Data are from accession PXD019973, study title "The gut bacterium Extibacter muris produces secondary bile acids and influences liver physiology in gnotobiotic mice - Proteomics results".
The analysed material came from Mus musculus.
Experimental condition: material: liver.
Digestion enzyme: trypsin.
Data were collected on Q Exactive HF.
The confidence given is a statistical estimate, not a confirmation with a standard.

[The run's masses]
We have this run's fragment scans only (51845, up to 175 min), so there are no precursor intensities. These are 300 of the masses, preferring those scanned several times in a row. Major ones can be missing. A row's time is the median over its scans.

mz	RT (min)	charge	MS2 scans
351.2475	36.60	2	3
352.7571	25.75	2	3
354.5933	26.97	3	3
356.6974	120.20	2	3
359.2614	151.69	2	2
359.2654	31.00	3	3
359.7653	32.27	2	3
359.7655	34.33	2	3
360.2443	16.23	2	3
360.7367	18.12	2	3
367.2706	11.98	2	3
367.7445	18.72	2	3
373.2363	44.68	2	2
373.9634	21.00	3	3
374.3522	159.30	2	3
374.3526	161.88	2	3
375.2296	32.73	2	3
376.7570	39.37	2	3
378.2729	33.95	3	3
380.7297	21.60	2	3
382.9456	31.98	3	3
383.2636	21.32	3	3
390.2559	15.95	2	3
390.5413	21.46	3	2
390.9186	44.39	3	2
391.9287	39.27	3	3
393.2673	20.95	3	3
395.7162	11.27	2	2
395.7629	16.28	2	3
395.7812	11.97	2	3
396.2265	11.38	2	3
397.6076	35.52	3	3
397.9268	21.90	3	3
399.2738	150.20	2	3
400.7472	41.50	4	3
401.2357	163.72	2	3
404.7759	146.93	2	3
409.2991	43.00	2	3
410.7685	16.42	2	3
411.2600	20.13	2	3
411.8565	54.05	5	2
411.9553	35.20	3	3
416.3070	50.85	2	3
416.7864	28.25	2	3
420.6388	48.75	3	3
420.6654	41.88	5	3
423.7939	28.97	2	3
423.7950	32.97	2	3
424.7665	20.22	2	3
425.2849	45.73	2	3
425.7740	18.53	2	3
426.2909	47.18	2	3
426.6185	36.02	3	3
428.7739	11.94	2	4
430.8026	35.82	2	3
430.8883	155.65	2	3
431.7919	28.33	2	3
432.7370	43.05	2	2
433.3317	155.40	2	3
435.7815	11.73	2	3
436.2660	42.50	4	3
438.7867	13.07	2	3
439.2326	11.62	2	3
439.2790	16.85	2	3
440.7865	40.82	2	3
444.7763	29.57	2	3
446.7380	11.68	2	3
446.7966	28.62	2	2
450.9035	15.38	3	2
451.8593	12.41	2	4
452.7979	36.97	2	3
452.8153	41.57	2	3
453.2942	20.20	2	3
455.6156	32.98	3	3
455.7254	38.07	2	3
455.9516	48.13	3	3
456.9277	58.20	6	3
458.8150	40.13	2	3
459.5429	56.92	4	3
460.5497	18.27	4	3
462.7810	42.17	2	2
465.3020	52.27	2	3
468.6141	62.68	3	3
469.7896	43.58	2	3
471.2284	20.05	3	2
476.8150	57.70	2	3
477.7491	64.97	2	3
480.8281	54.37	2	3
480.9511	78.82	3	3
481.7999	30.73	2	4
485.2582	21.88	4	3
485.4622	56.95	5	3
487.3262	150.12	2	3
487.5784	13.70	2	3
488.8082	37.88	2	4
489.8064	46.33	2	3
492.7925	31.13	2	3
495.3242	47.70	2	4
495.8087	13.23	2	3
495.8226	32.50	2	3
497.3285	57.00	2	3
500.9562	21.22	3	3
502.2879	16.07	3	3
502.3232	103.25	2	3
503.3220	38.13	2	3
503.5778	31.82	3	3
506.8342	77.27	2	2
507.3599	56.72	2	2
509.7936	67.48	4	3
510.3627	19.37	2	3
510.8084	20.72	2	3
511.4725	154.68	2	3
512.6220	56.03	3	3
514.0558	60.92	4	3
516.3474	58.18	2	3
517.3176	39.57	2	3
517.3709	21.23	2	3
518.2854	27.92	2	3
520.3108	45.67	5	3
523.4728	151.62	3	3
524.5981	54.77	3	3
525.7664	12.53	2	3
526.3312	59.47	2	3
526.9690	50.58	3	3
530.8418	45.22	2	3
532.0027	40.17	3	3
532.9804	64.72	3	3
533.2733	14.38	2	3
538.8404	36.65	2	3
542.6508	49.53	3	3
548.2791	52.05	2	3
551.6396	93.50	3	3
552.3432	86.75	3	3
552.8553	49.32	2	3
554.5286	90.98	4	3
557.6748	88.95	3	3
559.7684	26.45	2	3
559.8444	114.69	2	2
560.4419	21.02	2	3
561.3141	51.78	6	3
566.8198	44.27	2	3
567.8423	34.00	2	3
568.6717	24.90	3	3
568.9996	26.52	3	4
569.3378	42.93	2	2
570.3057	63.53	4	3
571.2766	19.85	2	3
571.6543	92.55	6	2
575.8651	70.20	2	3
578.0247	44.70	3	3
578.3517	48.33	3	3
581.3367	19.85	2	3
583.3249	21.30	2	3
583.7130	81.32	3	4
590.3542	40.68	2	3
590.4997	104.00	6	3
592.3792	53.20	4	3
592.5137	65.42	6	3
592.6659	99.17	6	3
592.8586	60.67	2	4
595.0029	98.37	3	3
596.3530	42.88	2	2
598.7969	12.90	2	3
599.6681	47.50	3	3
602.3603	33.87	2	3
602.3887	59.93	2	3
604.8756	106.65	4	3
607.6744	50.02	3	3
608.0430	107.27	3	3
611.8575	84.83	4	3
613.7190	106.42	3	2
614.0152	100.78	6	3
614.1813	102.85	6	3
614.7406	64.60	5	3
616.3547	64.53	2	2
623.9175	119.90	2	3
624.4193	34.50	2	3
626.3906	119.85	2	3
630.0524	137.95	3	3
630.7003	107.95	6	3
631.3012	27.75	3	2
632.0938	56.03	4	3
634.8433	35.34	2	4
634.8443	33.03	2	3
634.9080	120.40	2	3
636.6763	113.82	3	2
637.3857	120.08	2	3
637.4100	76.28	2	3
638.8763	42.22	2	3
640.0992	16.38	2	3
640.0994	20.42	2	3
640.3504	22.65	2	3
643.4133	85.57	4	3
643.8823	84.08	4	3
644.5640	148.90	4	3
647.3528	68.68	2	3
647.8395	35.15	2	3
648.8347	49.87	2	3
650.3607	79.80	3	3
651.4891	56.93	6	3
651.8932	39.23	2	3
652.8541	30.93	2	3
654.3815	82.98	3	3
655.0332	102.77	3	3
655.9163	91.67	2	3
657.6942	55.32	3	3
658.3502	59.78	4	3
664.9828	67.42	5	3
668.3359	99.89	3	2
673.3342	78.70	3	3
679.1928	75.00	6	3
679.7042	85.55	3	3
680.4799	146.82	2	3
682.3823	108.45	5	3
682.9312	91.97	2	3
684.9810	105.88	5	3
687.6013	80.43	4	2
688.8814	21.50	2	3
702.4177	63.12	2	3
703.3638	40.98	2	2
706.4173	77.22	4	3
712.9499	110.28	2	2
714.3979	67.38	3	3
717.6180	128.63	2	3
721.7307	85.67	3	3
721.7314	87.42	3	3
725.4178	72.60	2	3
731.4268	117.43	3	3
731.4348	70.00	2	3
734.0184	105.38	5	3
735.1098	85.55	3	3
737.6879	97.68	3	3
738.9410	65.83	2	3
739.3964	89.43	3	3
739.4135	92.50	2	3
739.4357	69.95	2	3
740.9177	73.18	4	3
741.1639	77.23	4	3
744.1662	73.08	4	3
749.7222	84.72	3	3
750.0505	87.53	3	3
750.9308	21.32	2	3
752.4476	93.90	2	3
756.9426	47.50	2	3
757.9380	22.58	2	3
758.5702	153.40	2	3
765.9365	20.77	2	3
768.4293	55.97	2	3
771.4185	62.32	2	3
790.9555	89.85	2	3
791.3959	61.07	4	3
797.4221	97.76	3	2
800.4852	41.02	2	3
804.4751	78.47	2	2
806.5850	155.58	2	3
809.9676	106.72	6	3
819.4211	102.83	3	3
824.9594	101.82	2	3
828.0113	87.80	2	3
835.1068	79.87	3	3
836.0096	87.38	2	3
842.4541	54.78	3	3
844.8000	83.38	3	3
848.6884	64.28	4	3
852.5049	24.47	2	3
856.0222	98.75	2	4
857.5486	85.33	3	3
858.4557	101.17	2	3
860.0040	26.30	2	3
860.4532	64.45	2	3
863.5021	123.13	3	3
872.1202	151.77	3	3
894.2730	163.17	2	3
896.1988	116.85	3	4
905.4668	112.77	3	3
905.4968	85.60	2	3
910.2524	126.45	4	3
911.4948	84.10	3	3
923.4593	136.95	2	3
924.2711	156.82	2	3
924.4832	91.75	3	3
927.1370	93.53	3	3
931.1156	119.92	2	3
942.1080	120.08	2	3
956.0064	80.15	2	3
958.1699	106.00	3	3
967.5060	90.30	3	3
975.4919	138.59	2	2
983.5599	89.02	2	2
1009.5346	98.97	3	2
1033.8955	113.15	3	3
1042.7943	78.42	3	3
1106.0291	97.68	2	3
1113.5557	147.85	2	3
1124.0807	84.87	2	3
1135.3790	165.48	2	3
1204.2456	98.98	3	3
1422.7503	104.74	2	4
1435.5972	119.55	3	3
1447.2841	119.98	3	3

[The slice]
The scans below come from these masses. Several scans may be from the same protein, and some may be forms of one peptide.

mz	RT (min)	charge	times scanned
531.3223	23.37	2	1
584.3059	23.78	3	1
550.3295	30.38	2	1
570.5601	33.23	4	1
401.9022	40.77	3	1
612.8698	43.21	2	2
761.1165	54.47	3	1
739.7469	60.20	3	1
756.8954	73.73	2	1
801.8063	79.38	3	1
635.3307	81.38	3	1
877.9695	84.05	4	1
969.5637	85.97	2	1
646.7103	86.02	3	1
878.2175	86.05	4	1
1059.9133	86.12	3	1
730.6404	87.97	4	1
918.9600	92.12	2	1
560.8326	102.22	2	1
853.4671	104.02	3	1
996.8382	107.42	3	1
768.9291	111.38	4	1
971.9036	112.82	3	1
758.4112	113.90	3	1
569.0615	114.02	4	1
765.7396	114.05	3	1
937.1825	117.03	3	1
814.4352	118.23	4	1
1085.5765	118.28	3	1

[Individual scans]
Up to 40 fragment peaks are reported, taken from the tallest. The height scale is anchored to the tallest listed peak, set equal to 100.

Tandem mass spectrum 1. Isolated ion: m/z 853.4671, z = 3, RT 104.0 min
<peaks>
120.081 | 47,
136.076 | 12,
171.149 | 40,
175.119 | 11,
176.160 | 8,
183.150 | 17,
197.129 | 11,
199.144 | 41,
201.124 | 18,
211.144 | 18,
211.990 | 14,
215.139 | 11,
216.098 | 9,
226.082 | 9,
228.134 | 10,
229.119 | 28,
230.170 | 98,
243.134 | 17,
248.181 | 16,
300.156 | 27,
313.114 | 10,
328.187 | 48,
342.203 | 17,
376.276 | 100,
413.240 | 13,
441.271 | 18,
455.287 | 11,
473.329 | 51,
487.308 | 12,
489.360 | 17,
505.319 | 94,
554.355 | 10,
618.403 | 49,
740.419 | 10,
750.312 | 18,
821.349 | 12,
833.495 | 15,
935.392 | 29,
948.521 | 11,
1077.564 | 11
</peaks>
Ion assignments: a2 (171.149), b2 (199.144), internal SL (201.124), internal EL-28 (215.139), internal SQ (216.098), internal VQ (228.134), internal VE (229.119), tag ion (230.170), internal EL (243.134), internal LAD (300.156), b3 (328.187), internal VEL (342.203), y1 (376.276), internal LLAD (413.240), b4 (441.271), internal VELL (455.287), y2-18 (487.308), y2 (505.319), b5 (554.355), y3 (618.403), b7 (740.419), y5 (833.495), y6 (948.521), y7 (1077.564)
Candidate sequences: {"VVELLADIVQNSSLEDSQIEK[+229.1629]": "firm"}

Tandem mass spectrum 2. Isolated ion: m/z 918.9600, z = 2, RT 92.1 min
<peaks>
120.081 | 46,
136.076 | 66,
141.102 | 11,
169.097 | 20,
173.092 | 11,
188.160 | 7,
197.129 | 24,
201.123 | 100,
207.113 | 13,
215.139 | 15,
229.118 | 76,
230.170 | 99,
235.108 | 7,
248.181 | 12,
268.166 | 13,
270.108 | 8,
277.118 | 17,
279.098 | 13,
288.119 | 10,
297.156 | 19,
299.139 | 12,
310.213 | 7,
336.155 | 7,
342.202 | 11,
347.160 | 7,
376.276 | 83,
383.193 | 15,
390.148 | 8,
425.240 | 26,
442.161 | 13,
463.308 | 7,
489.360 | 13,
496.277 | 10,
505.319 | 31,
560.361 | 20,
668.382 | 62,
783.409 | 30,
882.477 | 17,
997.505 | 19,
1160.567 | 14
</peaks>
Ion assignments: imm(Y) (136.076), internal TA (173.092), internal LT-18 (197.129), a2 (201.123), internal AY-28 (207.113), internal LT (215.139), b2 (229.118), tag ion (230.170), internal AY (235.108), internal YD (279.098), internal TAY (336.155), b3 (342.202), y1 (376.276), b4-18 (425.240), internal YYD (442.161), b5-18 (496.277), y2 (505.319), y3 (668.382), y4 (783.409), y5 (882.477), y6 (997.505), y7 (1160.567)
Candidate sequences: {"DLLTAYYDVDYEK[+229.1629]": "firm"}

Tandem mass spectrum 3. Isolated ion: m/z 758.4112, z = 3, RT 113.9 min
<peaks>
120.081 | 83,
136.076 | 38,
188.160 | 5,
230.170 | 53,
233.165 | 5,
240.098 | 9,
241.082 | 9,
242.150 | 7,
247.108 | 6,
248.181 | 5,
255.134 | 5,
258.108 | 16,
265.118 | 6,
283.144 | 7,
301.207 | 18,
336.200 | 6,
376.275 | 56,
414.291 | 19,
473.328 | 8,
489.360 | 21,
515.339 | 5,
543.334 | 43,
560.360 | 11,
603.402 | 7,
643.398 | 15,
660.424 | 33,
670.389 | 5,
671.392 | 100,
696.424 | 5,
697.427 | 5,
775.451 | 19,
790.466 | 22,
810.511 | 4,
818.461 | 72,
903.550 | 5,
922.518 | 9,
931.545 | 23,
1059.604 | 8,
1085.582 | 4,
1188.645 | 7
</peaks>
Ion assignments: imm(F) (120.081), imm(Y) (136.076), tag ion (230.170), internal EQ-18 (240.098), internal LQ (242.150), internal EQ (258.108), b1 (301.207), y1 (376.275), b2 (414.291), y2 (489.360), a3 (515.339), b3 (543.334), y3 (603.402), y4-17 (643.398), y4 (660.424), b4 (671.392), y5 (775.451), a5 (790.466), b5 (818.461), a6 (903.550), y6 (922.518), b6 (931.545), b7 (1059.604), y7 (1085.582), b8 (1188.645)
Candidate sequences: {"[+229.1629]-ALEQFLQEYFDGNLK[+229.1629]": "firm"}

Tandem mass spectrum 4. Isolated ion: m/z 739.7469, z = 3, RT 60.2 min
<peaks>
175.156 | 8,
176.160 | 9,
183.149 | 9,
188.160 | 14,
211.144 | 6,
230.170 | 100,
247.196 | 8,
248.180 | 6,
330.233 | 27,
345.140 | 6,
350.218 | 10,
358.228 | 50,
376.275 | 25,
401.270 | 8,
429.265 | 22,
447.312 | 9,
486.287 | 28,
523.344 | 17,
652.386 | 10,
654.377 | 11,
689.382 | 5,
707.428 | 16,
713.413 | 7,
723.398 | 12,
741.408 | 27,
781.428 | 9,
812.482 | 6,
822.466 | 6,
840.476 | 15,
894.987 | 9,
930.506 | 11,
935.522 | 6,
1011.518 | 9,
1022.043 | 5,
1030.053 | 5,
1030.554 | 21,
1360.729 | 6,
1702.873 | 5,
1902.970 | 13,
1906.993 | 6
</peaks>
Ion assignments: internal PL-28 (183.149), internal PL (211.144), tag ion (230.170), a1 (330.233), b1 (358.228), y1 (376.275), a2 (401.270), b2 (429.265), b3 (486.287), y2 (523.344), y3 (652.386), b5 (654.377), y9^2 (689.382), a6 (713.413), b6-18 (723.398), b6 (741.408), y4 (781.428), a7 (812.482), b7-18 (822.466), b7 (840.476), y14^2 (894.987), y15^2 (930.506), y6 (1011.518), y9-17 (1360.729)
Candidate sequences: {"[+229.1629]-QAGPASVPLRTEEEFK[+229.1629]": "firm"}

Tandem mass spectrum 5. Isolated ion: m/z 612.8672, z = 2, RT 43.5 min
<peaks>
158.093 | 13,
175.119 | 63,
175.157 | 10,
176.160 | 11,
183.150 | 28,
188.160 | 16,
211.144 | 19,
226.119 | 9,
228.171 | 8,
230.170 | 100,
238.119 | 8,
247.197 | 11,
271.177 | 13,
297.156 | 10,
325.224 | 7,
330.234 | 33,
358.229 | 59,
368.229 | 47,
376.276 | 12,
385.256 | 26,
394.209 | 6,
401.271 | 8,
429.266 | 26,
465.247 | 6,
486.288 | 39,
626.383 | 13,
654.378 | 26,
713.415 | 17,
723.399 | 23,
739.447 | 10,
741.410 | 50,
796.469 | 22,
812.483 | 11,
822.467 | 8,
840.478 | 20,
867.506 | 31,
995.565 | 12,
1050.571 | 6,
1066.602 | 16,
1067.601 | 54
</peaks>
Relative to scan 4, this peptide measures about 992.50 Da lighter. The peaks in common include that scan's b1, b2, b3, b5, b6 and b7.
Ion assignments: y1-17 (158.093), y1 (175.119), internal PL-28 (183.150), internal PL (211.144), internal AGP (226.119), tag ion (230.170), y2-17 (271.177), internal AGPA (297.156), a1 (330.234), b1 (358.229), y3-17 (368.229), y3 (385.256), a2 (401.271), b2 (429.266), b3 (486.288), a5 (626.383), b5 (654.378), a6 (713.415), b6-18 (723.399), y7 (739.447), b6 (741.410), y8 (796.469), a7 (812.483), b7-18 (822.467), b7 (840.478), y9 (867.506)
Candidate sequences: {"[+229.1629]-QAGPASVPLR": "firm"}

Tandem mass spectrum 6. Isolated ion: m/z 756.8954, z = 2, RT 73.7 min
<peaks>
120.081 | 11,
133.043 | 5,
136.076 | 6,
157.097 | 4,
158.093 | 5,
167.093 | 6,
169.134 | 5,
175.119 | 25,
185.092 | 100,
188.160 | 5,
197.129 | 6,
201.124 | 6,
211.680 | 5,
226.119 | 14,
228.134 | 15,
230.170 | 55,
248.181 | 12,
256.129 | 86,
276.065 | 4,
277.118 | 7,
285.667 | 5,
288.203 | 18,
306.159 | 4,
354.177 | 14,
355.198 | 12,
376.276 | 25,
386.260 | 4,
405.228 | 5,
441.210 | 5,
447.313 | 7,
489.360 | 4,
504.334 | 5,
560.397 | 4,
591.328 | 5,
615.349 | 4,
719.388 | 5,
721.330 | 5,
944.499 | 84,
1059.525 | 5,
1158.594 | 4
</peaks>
Ion assignments: a2 (157.097), y1-17 (158.093), y1 (175.119), b2 (185.092), internal PQ (226.119), a3 (228.134), b3 (256.129), y2 (306.159), internal PQQ (354.177), b4 (355.198), y3 (405.228), internal PQQS (441.210), y5 (591.328), y6 (719.388), y8 (944.499), y9 (1059.525), y10 (1158.594)
Candidate sequences: {"[+42.0106]-AAAVVDPQQSVVMR": "firm"}

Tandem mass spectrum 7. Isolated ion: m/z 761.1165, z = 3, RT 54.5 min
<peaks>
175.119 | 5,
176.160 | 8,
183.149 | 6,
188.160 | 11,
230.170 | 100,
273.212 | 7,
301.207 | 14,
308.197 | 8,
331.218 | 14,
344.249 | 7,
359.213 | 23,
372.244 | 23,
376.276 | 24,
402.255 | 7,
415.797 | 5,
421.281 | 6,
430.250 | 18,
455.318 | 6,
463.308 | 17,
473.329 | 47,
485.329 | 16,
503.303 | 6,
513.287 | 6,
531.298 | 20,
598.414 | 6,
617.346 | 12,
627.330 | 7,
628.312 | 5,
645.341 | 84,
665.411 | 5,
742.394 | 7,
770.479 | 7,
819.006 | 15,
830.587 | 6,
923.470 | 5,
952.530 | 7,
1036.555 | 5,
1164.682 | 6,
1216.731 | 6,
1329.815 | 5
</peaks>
Ion assignments: tag ion (230.170), internal PPI (308.197), a1 (331.218), b1 (359.213), y1 (376.276), a2 (402.255), y3^2 (415.797), internal PPII (421.281), b2 (430.250), y2-18 (455.318), y2 (473.329), a3 (503.303), b3-18 (513.287), b3 (531.298), a4 (617.346), b4-18 (627.330), b4-17 (628.312), b4 (645.341), y7^2 (665.411), b5 (742.394), y9^2 (770.479), y10^2 (819.006), y3 (830.587), b7 (952.530), y6 (1216.731), y7 (1329.815)
Candidate sequences: {"[+229.1629]-EATNPPIIQEEK[+229.1629]PK[+229.1629]": "firm"}

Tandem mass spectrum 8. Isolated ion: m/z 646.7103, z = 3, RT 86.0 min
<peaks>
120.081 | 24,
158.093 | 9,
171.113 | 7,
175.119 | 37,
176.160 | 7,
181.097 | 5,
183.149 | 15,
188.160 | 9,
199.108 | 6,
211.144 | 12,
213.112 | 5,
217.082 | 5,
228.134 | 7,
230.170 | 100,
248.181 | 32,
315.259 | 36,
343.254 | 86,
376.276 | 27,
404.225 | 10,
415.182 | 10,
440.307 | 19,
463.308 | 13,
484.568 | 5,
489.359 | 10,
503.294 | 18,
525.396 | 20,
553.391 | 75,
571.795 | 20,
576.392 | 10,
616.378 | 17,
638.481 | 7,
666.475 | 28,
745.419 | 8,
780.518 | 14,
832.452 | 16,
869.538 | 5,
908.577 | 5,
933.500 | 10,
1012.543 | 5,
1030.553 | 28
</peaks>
Ion assignments: y1-17 (158.093), internal VA (171.113), y1 (175.119), internal PT-18 (181.097), internal PI-28 (183.149), internal PT (199.108), internal PI (211.144), internal SE (217.082), internal LN (228.134), tag ion (230.170), a1 (315.259), b1 (343.254), y4 (404.225), internal PTSE (415.182), b2 (440.307), y5 (503.294), a3 (525.396), b3 (553.391), y6 (616.378), a4 (638.481), b4 (666.475), y7 (745.419), b5 (780.518), y8 (832.452), b6 (908.577), y9 (933.500), y10-18 (1012.543), y10 (1030.553)
Candidate sequences: {"[+229.1629]-LPILNQPTSEIVASAR": "firm"}

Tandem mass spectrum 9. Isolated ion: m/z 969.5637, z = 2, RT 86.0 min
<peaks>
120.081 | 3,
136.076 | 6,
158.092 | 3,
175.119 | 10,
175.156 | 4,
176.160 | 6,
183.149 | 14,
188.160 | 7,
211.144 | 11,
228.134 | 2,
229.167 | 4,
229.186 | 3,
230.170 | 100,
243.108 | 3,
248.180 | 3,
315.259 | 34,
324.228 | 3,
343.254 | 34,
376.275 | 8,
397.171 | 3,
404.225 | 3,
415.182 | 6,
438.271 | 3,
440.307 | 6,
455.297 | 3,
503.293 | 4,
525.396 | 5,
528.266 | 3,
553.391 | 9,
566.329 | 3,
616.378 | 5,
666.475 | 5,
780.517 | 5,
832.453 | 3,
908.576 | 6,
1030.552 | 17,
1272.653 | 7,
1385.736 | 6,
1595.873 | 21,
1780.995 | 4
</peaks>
Same neutral mass as scan 8, in a different charge state and at about the same time. Shared peaks include scan 8's b5, b6, y1, y4, y5, y6, y8 and y10.
Ion assignments: y1-17 (158.092), y1 (175.119), internal PI-28 (183.149), internal PI (211.144), internal LN (228.134), tag ion (230.170), internal NQ (243.108), a1 (315.259), internal PIL (324.228), b1 (343.254), y4 (404.225), internal PTSE (415.182), internal PILN (438.271), b2 (440.307), y5 (503.293), a3 (525.396), internal PTSEI (528.266), b3 (553.391), internal PILNQ (566.329), y6 (616.378), b4 (666.475), b5 (780.517), y8 (832.453), b6 (908.576), y10 (1030.552), y12 (1272.653), y13 (1385.736), y15 (1595.873)
Candidate sequences: {"[+229.1629]-LPILNQPTSEIVASAR": "firm"}

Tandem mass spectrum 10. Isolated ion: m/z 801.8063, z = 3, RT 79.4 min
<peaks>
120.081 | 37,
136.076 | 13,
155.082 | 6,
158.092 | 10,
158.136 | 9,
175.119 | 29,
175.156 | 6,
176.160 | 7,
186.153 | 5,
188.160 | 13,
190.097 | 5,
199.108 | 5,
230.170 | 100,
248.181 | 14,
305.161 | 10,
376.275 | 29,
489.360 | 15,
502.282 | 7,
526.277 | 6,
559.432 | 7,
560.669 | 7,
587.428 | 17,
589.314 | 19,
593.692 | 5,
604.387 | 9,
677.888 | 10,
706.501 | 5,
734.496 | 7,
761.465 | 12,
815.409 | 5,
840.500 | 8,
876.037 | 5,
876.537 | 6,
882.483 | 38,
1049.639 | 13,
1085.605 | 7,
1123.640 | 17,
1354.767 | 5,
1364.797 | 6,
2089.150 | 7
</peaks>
Ion assignments: imm(F) (120.081), y1-17 (158.092), y1 (175.119), tag ion (230.170), y2-17 (305.161), y4 (526.277), a1 (559.432), b1 (587.428), y10^2 (677.888), a2 (706.501), b2 (734.496), b7^2 (761.465), b9^2 (840.500), y8 (882.483), b5 (1049.639), y10 (1354.767)
Candidate sequences: {"[+229.1629]-K[+229.1629]FISDK[+229.1629]DASVVGFFR": "firm"}

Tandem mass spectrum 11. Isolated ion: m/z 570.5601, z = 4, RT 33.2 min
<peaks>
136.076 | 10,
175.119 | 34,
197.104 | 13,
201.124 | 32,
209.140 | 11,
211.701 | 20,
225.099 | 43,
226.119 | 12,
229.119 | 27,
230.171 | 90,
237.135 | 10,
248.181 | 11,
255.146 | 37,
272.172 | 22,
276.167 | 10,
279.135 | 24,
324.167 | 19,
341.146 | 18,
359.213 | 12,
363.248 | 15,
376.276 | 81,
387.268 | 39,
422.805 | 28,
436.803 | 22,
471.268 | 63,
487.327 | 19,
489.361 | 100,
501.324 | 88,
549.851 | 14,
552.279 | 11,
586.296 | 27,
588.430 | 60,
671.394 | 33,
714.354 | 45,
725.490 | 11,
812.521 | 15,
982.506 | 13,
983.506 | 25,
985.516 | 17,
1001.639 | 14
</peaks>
Ion assignments: y1 (175.119), tag ion (230.171), y2-17 (255.146), y2 (272.172), internal PQD (341.146), b3^2 (387.268), b4^2 (436.803), y4 (471.268), b5^2 (501.324), b6^2 (549.851), y5 (586.296), b8^2 (671.394), y6 (714.354), b5 (1001.639)
Candidate sequences: {"[+229.1629]-K[+229.1629]VSVEPQDSHQDAQPR": "firm"}

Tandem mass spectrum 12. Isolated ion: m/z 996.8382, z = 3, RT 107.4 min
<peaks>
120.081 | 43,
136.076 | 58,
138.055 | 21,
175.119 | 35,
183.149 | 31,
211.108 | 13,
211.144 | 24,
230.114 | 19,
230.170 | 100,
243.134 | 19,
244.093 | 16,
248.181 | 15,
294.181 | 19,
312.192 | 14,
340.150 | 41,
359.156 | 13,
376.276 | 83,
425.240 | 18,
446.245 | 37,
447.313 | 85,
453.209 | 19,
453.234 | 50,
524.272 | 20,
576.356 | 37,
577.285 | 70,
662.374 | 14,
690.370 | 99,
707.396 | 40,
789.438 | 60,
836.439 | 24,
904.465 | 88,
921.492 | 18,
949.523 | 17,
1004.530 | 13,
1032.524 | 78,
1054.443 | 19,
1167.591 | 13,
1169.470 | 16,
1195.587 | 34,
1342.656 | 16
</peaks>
Ion assignments: imm(F) (120.081), imm(Y) (136.076), internal PL-28 (183.149), internal PL (211.144), internal TQ (230.114), tag ion (230.170), internal EL (243.134), internal DQ (244.093), internal PLT-18 (294.181), internal PLT (312.192), internal TQE (359.156), y1 (376.276), b2 (446.245), y2 (447.313), y3 (576.356), b3 (577.285), a4 (662.374), b4 (690.370), y4 (707.396), b5 (789.438), y5 (836.439), b6 (904.465), y6 (949.523), a7 (1004.530), b7 (1032.524), a8 (1167.591), b8 (1195.587), b9 (1342.656)
Candidate sequences: {"[+229.1629]-SEMLVDQYFPLTQEELEMEAK[+229.1629]": "firm"}

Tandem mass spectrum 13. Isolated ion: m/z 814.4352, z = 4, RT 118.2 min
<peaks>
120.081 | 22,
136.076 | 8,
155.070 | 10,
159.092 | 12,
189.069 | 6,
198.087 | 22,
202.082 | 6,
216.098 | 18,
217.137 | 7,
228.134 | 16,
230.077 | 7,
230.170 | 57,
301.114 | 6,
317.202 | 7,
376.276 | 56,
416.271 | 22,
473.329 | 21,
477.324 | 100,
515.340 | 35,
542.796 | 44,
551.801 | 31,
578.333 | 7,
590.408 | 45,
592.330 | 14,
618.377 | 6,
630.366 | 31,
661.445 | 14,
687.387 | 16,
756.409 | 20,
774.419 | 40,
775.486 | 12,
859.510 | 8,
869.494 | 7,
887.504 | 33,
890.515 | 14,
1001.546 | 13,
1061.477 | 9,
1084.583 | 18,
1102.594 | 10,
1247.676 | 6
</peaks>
Ion assignments: imm(F) (120.081), internal GM (189.069), internal NT-18 (198.087), internal NS (202.082), internal NT (216.098), internal IN (228.134), internal DN (230.077), tag ion (230.170), internal DNA (301.114), b1 (317.202), y1 (376.276), b2 (416.271), y2 (477.324), b3 (515.340), y3 (590.408), b4 (630.366), y4 (661.445), b5 (687.387), b6-18 (756.409), b6 (774.419), y5 (775.486), a7 (859.510), b7-18 (869.494), b7 (887.504), y6 (890.515), b8 (1001.546), b9-18 (1084.583), b9 (1102.594), y10 (1247.676)
Candidate sequences: {"[+229.1629]-SVVN[+0.9840]GSINTVLGMVQFMNSGVDNAITK[+229.1629]": "firm"}

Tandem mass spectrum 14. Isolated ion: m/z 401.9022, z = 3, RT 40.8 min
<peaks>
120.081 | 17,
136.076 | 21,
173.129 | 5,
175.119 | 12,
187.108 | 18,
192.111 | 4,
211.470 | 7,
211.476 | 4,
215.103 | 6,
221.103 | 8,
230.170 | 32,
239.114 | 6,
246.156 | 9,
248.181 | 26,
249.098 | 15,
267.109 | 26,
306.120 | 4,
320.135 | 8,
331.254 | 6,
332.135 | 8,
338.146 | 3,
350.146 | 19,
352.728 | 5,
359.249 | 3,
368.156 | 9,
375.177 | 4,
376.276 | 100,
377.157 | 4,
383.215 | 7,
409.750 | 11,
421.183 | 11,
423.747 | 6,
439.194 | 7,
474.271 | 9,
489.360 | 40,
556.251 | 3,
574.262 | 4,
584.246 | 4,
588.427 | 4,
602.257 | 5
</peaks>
Ion assignments: imm(Y) (136.076), tag ion (230.170), a2 (239.114), b2-18 (249.098), b2 (267.109), b3-18 (350.146), y1-17 (359.249), b3 (368.156), y1 (376.276), b4-18 (421.183), b4 (439.194), y2 (489.360), a5 (574.262), b5-18 (584.246), b5 (602.257)
Candidate sequences: {"EHTAYLIK[+229.1629]": "firm"}

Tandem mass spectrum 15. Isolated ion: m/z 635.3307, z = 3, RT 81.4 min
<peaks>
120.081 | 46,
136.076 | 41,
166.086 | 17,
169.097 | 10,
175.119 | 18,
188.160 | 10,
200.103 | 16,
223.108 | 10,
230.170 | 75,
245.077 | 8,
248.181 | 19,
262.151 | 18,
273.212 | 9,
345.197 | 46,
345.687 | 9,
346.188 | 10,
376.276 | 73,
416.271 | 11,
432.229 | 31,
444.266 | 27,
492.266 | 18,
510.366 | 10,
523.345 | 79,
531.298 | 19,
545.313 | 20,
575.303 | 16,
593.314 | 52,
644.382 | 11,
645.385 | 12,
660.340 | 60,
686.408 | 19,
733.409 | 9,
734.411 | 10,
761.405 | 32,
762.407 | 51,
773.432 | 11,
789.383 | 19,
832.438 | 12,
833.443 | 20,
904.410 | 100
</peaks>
Ion assignments: imm(F) (120.081), imm(Y) (136.076), tag ion (230.170), internal DE (245.077), b1 (345.197), y1 (376.276), a2 (416.271), b2 (444.266), y2 (523.345), b3 (545.313), b4 (660.340), y3 (686.408), b5 (789.383), b6 (904.410)
Candidate sequences: {"[+229.1629]-DVTDEDLNSYFK[+229.1629]": "firm"}

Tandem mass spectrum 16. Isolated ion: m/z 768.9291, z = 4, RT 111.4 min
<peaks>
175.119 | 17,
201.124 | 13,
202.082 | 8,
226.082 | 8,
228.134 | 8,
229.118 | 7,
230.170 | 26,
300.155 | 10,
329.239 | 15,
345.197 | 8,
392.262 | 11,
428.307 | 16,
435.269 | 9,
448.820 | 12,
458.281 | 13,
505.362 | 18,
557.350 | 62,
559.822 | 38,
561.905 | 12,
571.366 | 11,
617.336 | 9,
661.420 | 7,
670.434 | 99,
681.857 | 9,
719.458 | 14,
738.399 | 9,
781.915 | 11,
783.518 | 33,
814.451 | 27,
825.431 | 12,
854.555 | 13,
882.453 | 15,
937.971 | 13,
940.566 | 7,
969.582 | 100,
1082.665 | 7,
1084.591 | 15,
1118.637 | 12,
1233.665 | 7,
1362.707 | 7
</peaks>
Ion assignments: y1 (175.119), internal SL (201.124), internal NS (202.082), internal VQ (228.134), internal VE (229.118), tag ion (230.170), internal LAD (300.155), b1 (329.239), b2 (428.307), b3 (557.350), y7^2 (559.822), y8^2 (617.336), y3 (661.420), b4 (670.434), y9^2 (681.857), y10^2 (738.399), y11^2 (781.915), b5 (783.518), y12^2 (825.431), b6 (854.555), y13^2 (882.453), y14-17^2 (937.971), b7 (969.582), b8 (1082.665), y7 (1118.637), y8 (1233.665), y9 (1362.707)
Candidate sequences: {"[+229.1629]-VVELLADIVQNSSLEDSQIEK[+229.1629]ER": "firm"}

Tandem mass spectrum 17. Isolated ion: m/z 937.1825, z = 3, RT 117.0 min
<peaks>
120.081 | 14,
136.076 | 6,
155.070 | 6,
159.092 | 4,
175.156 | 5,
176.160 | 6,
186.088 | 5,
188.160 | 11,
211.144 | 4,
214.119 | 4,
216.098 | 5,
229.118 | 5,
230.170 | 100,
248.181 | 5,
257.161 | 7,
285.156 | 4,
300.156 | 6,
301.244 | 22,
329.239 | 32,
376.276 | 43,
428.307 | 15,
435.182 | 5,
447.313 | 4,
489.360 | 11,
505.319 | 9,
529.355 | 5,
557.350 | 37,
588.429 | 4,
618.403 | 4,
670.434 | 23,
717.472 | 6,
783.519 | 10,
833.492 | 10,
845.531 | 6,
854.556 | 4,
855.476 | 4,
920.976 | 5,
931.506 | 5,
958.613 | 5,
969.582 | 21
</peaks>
Relative to scan 1, this peptide measures about 251.15 Da heavier. The peaks in common include scan 1's y1, y2, y3 and y5.
Ion assignments: internal SQ (216.098), internal VE (229.118), tag ion (230.170), internal LAD (300.156), a1 (301.244), b1 (329.239), y1 (376.276), b2 (428.307), y2 (505.319), a3 (529.355), b3 (557.350), y3 (618.403), b4 (670.434), b5 (783.519), y5 (833.492), b6 (854.556), y14^2 (920.976), parent-17^3 (931.506), b7 (969.582)
Candidate sequences: {"[+229.1629]-VVELLADIVQNSSLEDSQIEK[+229.1629] + a sodium ion in place of a proton (+21.982 Da) (site open)": "good"}

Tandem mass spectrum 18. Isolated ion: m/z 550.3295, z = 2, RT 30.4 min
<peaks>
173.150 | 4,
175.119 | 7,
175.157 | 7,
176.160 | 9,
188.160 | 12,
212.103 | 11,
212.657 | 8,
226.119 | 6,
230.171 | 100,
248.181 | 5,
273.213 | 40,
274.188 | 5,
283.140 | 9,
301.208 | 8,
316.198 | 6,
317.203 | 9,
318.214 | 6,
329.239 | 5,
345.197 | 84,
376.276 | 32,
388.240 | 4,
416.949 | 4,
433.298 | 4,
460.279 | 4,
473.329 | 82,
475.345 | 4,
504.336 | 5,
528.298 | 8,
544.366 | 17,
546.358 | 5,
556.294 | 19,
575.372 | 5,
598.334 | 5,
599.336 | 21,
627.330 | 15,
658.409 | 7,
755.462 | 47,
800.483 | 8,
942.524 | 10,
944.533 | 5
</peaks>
Ion assignments: internal GPA (226.119), tag ion (230.171), internal GPAG (283.140), a1 (317.203), b1 (345.197), y1 (376.276), y2 (473.329), a5 (599.336), b5 (627.330), y6 (755.462)
Candidate sequences: {"[+229.1629]-DGPAGPK[+229.1629]": "tentative", "[+229.1629]-DGPGAPK[+229.1629]": "speculative"}
These differ by one swap of neighbours.

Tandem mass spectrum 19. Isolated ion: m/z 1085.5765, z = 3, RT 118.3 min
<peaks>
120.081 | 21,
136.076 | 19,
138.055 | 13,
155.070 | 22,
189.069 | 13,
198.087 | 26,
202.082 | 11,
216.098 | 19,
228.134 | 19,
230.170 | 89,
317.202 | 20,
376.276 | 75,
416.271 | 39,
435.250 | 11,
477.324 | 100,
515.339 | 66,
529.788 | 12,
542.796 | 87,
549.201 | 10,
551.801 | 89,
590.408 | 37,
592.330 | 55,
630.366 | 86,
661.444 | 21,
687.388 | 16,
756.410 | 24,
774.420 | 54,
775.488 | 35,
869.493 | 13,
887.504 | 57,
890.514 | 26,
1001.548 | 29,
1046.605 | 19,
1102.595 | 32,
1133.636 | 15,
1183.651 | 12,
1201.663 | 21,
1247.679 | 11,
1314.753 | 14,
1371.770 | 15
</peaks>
Same neutral mass as scan 13, at another charge and at about the same time. The peaks in common include scan 13's b9, y1, y2, y3, y4, y5, y6 and y10.
Ion assignments: imm(F) (120.081), internal GM (189.069), internal NT-18 (198.087), internal NS (202.082), internal NT (216.098), internal IN (228.134), tag ion (230.170), b1 (317.202), y1 (376.276), b2 (416.271), y2 (477.324), b3 (515.339), y3 (590.408), b4 (630.366), y4 (661.444), b5 (687.388), b6-18 (756.410), b6 (774.420), y5 (775.488), b7-18 (869.493), b7 (887.504), y6 (890.514), b8 (1001.548), y8 (1046.605), b9 (1102.595), y9 (1133.636), b10-18 (1183.651), b10 (1201.663), y10 (1247.679), b11 (1314.753), b12 (1371.770)
Candidate sequences: {"[+229.1629]-SVVN[+0.9840]GSINTVLGMVQFMNSGVDNAITK[+229.1629]": "firm"}

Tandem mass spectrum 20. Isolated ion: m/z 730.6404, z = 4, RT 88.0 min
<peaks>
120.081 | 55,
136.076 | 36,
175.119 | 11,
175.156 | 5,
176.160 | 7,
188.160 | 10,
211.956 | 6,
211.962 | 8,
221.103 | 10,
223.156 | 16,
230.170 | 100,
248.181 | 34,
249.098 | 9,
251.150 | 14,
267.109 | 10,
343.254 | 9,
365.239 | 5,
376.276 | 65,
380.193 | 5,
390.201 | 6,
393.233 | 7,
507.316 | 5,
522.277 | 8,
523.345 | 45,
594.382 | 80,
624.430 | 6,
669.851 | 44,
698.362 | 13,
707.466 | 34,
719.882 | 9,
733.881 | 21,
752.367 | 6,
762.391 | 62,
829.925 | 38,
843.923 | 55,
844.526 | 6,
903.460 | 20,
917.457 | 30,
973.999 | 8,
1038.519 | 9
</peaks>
Ion assignments: imm(F) (120.081), imm(Y) (136.076), internal HL-28 (223.156), tag ion (230.170), internal EH-18 (249.098), internal HL (251.150), internal EH (267.109), a1 (365.239), y1 (376.276), internal LEH (380.193), internal FLE (390.201), b1 (393.233), b2 (522.277), y2 (523.345), y3 (594.382), b7^2 (669.851), b8^2 (698.362), y4 (707.466), b9^2 (733.881), b4 (752.367), b10^2 (762.391), b11^2 (843.923), y5 (844.526), b12^2 (917.457), b13^2 (973.999), b14^2 (1038.519)
Candidate sequences: {"[+229.1629]-YETEK[+229.1629]NN[+0.9840]GAGYFLEHLAFK[+229.1629]": "good", "[+229.1629]-YETEK[+229.1629]N[+0.9840]NGAGYFLEHLAFK[+229.1629]": "speculative"}
Too few site-determining ions to place the modification firmly.

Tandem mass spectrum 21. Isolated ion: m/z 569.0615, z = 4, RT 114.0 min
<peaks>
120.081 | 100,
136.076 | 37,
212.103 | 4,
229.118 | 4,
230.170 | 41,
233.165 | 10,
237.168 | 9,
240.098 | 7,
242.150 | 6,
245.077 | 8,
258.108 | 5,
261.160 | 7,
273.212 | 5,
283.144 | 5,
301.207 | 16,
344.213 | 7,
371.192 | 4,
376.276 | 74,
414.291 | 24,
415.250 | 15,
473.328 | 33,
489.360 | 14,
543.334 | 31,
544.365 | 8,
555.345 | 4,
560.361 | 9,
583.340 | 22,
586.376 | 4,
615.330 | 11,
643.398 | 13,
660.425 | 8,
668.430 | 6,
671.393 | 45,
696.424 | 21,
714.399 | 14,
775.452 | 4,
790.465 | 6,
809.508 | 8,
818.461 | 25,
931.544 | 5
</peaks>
The same neutral mass as scan 3, at another charge and at about the same time. The peaks in common include that scan's b3, b4, b5, b6, y1, y2, y4 and y5.
Ion assignments: imm(F) (120.081), imm(Y) (136.076), tag ion (230.170), internal FL-28 (233.165), internal EQ-18 (240.098), internal LQ (242.150), internal EQ (258.108), internal FL (261.160), a1 (273.212), b1 (301.207), internal LEQ (371.192), y1 (376.276), b2 (414.291), y2 (489.360), b3 (543.334), y3-17 (586.376), y4-17 (643.398), y4 (660.425), b4 (671.393), y5 (775.452), a5 (790.465), b5 (818.461), b6 (931.544)
Candidate sequences: {"[+229.1629]-ALEQFLQEYFDGNLK[+229.1629]": "firm"}
Another precursor seems to contribute: [+229.1629]-NAPAIIFIDELDAIAPK[+229.1629], charge 4, m/z 568.09; its peaks: b2 (415.250), y2 (473.328), y3 (544.365), b4 (583.340), b5 (696.424), b6 (809.508)

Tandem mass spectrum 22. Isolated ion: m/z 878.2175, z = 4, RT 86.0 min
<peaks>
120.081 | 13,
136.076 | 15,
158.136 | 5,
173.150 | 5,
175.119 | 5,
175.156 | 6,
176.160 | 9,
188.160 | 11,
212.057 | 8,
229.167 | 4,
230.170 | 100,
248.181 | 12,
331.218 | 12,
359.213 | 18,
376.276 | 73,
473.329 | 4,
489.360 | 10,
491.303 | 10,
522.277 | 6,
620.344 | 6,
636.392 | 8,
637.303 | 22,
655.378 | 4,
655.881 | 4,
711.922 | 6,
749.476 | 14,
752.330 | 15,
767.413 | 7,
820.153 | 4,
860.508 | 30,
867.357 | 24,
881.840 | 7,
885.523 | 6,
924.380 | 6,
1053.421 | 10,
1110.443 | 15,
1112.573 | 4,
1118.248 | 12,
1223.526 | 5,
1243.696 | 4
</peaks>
Ion assignments: imm(F) (120.081), imm(Y) (136.076), tag ion (230.170), a1 (331.218), b1 (359.213), y1 (376.276), y2 (491.303), b2 (522.277), y3 (620.344), b3 (637.303), y7^2 (655.378), y7^2+i (655.881), y8^2 (711.922), b4 (752.330), y4 (767.413), b5 (867.357), y19^3 (881.840), y11^2 (885.523), b6 (924.380), b7 (1053.421), b8 (1110.443), b9 (1223.526)
Candidate sequences: {"[+229.1629]-EYDDN[+0.9840]GEGITIFRPLHLANK[+229.1629]FEDK[+229.1629]": "firm"}

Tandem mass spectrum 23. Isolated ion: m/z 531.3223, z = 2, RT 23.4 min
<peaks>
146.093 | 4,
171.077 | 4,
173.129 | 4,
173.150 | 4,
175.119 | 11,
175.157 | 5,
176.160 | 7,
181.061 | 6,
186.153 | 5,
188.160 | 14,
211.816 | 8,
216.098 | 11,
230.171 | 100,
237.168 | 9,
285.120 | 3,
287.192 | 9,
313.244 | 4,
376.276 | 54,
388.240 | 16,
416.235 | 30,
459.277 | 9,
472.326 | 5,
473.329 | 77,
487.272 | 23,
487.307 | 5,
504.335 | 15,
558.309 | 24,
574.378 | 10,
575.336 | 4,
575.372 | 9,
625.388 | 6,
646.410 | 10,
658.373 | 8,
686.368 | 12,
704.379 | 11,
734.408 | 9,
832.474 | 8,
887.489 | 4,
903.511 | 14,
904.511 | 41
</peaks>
Ion assignments: internal GGT (216.098), tag ion (230.171), b1 (287.192), y1 (376.276), y2 (473.329), y3 (574.378), a6 (658.373), b6 (686.368)
Candidate sequences: {"[+229.1629]-GSGGTPK[+229.1629]": "good"}

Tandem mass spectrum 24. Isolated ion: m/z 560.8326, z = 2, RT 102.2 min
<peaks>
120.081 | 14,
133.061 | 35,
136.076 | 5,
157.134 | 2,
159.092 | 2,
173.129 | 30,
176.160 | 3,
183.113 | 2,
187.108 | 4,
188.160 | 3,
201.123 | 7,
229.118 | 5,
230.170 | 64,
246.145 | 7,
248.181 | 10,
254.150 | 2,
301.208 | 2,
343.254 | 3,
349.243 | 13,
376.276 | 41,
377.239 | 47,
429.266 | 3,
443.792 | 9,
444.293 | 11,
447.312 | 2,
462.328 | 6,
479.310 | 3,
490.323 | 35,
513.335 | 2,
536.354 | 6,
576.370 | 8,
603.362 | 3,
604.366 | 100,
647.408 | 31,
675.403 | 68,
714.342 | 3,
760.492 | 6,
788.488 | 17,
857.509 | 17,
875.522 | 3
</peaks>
Ion assignments: imm(F) (120.081), y1 (133.061), internal LS-28 (173.129), internal LS-18 (183.113), internal LS (201.123), y2-17 (229.118), tag ion (230.170), y2 (246.145), a1 (349.243), b1 (377.239), a2 (462.328), b2 (490.323), a3 (576.370), b3 (604.366), a4 (647.408), b4 (675.403), a5 (760.492), b5 (788.488), b6-18 (857.509), b6 (875.522)
Candidate sequences: {"[+229.1629]-FLNALSLN": "firm"}

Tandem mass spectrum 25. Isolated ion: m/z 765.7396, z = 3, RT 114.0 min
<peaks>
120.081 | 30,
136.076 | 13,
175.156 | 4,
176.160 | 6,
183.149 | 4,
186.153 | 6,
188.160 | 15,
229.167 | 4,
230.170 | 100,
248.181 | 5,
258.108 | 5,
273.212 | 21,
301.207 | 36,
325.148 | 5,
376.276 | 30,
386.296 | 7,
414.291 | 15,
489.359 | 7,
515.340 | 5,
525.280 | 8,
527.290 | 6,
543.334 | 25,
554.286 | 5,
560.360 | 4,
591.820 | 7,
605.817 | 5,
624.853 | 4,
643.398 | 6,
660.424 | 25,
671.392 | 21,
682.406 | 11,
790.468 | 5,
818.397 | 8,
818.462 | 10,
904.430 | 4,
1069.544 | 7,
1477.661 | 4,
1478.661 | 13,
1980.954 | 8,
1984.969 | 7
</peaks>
Compared with scan 21, this peptide measures about 21.98 Da heavier. The peaks in common include scan 21's b1, b2, b3, b4, b5, y1, y2 and y4.
Ion assignments: imm(F) (120.081), imm(Y) (136.076), tag ion (230.170), internal EQ (258.108), a1 (273.212), b1 (301.207), y1 (376.276), a2 (386.296), b2 (414.291), y2 (489.359), a3 (515.340), b3 (543.334), y4-17 (643.398), y4 (660.424), b4 (671.392), a5 (790.468), b5 (818.462)
Candidate sequences: {"[+229.1629]-ALEQFLQEYFDGNLK[+229.1629] plus a sodium ion in place of a proton (+21.982 Da), site not determined": "good"}

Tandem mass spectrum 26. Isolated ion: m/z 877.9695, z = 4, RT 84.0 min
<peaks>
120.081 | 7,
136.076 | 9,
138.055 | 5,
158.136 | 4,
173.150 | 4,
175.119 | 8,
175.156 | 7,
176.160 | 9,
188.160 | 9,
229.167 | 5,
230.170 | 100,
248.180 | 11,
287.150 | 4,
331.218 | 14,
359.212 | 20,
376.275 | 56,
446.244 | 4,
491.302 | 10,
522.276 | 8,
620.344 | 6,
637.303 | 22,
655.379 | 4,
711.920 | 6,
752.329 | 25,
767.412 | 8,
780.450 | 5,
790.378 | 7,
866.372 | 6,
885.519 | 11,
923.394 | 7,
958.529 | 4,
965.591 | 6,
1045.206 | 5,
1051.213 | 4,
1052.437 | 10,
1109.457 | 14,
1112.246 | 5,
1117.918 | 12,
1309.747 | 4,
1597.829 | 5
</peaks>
Against scan 22, the neutral mass is about 0.99 Da lighter. The peaks in common include that scan's b4, y1, y2, y3, y4, y7^2, y8^2 and y11^2. Shifted by that mass: that scan's b5 to 866.372, b6 to 923.394, b7 to 1052.437, b8 to 1109.457.
Ion assignments: imm(F) (120.081), imm(Y) (136.076), tag ion (230.170), a1 (331.218), b1 (359.212), y1 (376.275), y2 (491.302), b2 (522.276), y3 (620.344), b3 (637.303), y7^2 (655.379), y8^2 (711.920), b4 (752.329), y4 (767.412), y9^2 (780.450), b5 (866.372), y11^2 (885.519), b6 (923.394), b23^3 (1045.206), b7 (1052.437), b8 (1109.457), y7 (1309.747)
Candidate sequences: {"[+229.1629]-EYDDNGEGITIFRPLHLANK[+229.1629]FEDK[+229.1629]": "firm"}

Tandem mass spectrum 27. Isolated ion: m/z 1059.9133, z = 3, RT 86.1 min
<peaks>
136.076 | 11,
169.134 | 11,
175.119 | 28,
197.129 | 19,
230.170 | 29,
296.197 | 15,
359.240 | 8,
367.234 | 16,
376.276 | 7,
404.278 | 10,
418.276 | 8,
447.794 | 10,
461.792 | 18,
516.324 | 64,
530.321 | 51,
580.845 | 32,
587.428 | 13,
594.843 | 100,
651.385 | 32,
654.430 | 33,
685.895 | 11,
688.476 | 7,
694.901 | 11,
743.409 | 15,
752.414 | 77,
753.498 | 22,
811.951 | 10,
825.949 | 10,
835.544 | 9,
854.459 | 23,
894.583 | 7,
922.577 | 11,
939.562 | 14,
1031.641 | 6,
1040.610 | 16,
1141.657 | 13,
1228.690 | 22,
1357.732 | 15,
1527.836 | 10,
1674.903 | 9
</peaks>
Ion assignments: internal VP-28 (169.134), y1 (175.119), internal VP (197.129), tag ion (230.170), internal VPV (296.197), y3 (359.240), internal PVVA (367.234), b3^2 (418.276), b4^2 (461.792), b5^2 (530.321), b1 (587.428), b6^2 (594.843), b7^2 (651.385), y6 (654.430), b8-18^2 (685.895), b2 (688.476), b8^2 (694.901), b9-18^2 (743.409), b9^2 (752.414), y7 (753.498), b10^2 (825.949), b3 (835.544), b11^2 (854.459), a4 (894.583), b4 (922.577), y9 (939.562), y10 (1040.610), y11 (1141.657), y12 (1228.690), y13 (1357.732), y15 (1527.836), y16 (1674.903)
Candidate sequences: {"[+229.1629]-K[+229.1629]TFSHELSDFGLESTTGEVPVVAIR": "firm"}

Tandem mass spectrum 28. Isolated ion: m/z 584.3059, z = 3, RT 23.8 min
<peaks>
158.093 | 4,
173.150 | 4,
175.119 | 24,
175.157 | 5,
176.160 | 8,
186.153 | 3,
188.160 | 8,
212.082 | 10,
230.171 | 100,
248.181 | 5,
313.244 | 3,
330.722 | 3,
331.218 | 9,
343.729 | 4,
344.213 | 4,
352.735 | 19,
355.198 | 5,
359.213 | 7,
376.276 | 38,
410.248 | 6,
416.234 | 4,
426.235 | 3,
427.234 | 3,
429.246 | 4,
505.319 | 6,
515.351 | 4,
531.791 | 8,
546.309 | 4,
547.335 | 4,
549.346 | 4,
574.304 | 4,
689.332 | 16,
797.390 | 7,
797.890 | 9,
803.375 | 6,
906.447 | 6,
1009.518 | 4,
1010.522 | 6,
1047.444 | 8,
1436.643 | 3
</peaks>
Ion assignments: y1-17 (158.093), y1 (175.119), tag ion (230.171), a1 (331.218), y4-18^2 (343.729), y4^2 (352.735), b1 (359.213), y5^2 (410.248), b2 (416.234), y2-17 (515.351), y7^2 (531.791), a4 (546.309), b4 (574.304), b5 (689.332), b6 (803.375), b8 (1047.444)
Candidate sequences: {"[+229.1629]-EGGTDNEDATK[+229.1629]R": "firm"}

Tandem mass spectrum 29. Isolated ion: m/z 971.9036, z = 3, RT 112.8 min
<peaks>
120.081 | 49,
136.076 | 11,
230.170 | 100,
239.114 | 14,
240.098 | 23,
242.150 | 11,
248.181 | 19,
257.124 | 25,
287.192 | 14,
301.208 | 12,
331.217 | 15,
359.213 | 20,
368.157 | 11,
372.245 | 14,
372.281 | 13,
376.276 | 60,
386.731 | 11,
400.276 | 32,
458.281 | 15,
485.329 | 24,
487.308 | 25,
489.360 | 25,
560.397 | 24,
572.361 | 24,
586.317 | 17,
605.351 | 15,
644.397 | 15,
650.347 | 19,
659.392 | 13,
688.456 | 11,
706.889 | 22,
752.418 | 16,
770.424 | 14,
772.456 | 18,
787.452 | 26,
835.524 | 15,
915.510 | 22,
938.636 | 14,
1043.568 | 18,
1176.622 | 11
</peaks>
Ion assignments: imm(F) (120.081), tag ion (230.170), internal QL (242.150), internal QQ (257.124), b1 (301.208), b2 (372.245), y1 (376.276), b3 (485.329), y2 (489.360), y3 (560.397), b4 (572.361), b5 (659.392), y4 (688.456), b6-17 (770.424), b6 (787.452), y5 (835.524), b7 (915.510), b8 (1043.568)
Candidate sequences: {"[+229.1629]-AALSSQQQQQLALLLQQFQALK[+229.1629]": "firm"}

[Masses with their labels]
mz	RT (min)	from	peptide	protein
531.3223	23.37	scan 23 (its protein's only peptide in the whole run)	[+229.1629]-GSGGTPK[+229.1629]	Cmtr1 (rests on one peptide)
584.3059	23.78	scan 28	[+229.1629]-EGGTDNEDATK[+229.1629]R	Cgnl1
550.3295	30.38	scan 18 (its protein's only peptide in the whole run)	[+229.1629]-DGPAGPK[+229.1629] (only a guess)	Col9a3, if the peptide is right (rests on one peptide)
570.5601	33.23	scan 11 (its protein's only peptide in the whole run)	[+229.1629]-K[+229.1629]VSVEPQDSHQDAQPR	Slco2b1 (rests on one peptide)
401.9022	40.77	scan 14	EHTAYLIK[+229.1629]	Uqcrc1
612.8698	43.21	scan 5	[+229.1629]-QAGPASVPLR	Pdia3
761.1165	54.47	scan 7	[+229.1629]-EATNPPIIQEEK[+229.1629]PK[+229.1629]	Pdia3
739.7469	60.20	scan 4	[+229.1629]-QAGPASVPLRTEEEFK[+229.1629]	Pdia3
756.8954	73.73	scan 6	[+42.0106]-AAAVVDPQQSVVMR	Plin2
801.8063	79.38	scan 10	[+229.1629]-K[+229.1629]FISDK[+229.1629]DASVVGFFR	Pdia3
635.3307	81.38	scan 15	[+229.1629]-DVTDEDLNSYFK[+229.1629]	Hibch
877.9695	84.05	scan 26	[+229.1629]-EYDDNGEGITIFRPLHLANK[+229.1629]FEDK[+229.1629]	Pdia3
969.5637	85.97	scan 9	[+229.1629]-LPILNQPTSEIVASAR	Plin2
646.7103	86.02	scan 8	[+229.1629]-LPILNQPTSEIVASAR	Plin2
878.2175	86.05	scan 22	[+229.1629]-EYDDN[+0.9840]GEGITIFRPLHLANK[+229.1629]FEDK[+229.1629]	Pdia3
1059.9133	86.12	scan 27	[+229.1629]-K[+229.1629]TFSHELSDFGLESTTGEVPVVAIR	Pdia3
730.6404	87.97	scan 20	[+229.1629]-YETEK[+229.1629]NN[+0.9840]GAGYFLEHLAFK[+229.1629] (site uncertain)	Uqcrc1
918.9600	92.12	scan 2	DLLTAYYDVDYEK[+229.1629]	Pdia3
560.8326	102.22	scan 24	[+229.1629]-FLNALSLN	Hibch
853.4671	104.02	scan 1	VVELLADIVQNSSLEDSQIEK[+229.1629]	Uqcrc1
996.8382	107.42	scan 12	[+229.1629]-SEMLVDQYFPLTQEELEMEAK[+229.1629]	a variant or close relative of Plin2
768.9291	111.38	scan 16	[+229.1629]-VVELLADIVQNSSLEDSQIEK[+229.1629]ER	Uqcrc1
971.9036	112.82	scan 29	[+229.1629]-AALSSQQQQQLALLLQQFQALK[+229.1629]	Gigyf2
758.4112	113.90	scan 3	[+229.1629]-ALEQFLQEYFDGNLK[+229.1629]	Pdia3
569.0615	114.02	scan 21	[+229.1629]-ALEQFLQEYFDGNLK[+229.1629]	Pdia3
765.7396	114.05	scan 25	[+229.1629]-ALEQFLQEYFDGNLK[+229.1629] plus a sodium ion in place of a proton (+21.982 Da), site not determined	Pdia3
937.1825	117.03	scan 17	[+229.1629]-VVELLADIVQNSSLEDSQIEK[+229.1629] and a sodium ion in place of a proton (+21.982 Da), position not fixed by the fragments	Uqcrc1
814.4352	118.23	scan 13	[+229.1629]-SVVN[+0.9840]GSINTVLGMVQFMNSGVDNAITK[+229.1629]	Plin2
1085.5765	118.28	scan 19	[+229.1629]-SVVN[+0.9840]GSINTVLGMVQFMNSGVDNAITK[+229.1629]	Plin2

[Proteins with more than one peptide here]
- Scans 1, 14, 16, 17 and 20: 4 peptides of Cytochrome b-c1 complex subunit 1, mitochondrial (Uqcrc1, Q9CZ13). These scans cover residues 81-99, 127-134 and 143-165 of its 480 residues.
- Scans 2, 3, 4, 5, 7, 10, 21, 22, 25, 26 and 27: 8 peptides of Protein disulfide-isomerase A3 (Pdia3, P27773). These scans cover residues 131-161, 195-218, 259-271, 305-329, 348-362 and 483-496 of its 505 residues.
- Scans 6, 8, 9, 12, 13 and 19: 4 peptides of Perilipin-2 (Plin2, P43883) or of its close relatives.
- Scans 15 and 24: 2 peptides of 3-hydroxyisobutyryl-CoA hydrolase, mitochondrial (Hibch, Q8QZS1). These scans cover residues 55-62 and 365-376 of its 385 residues.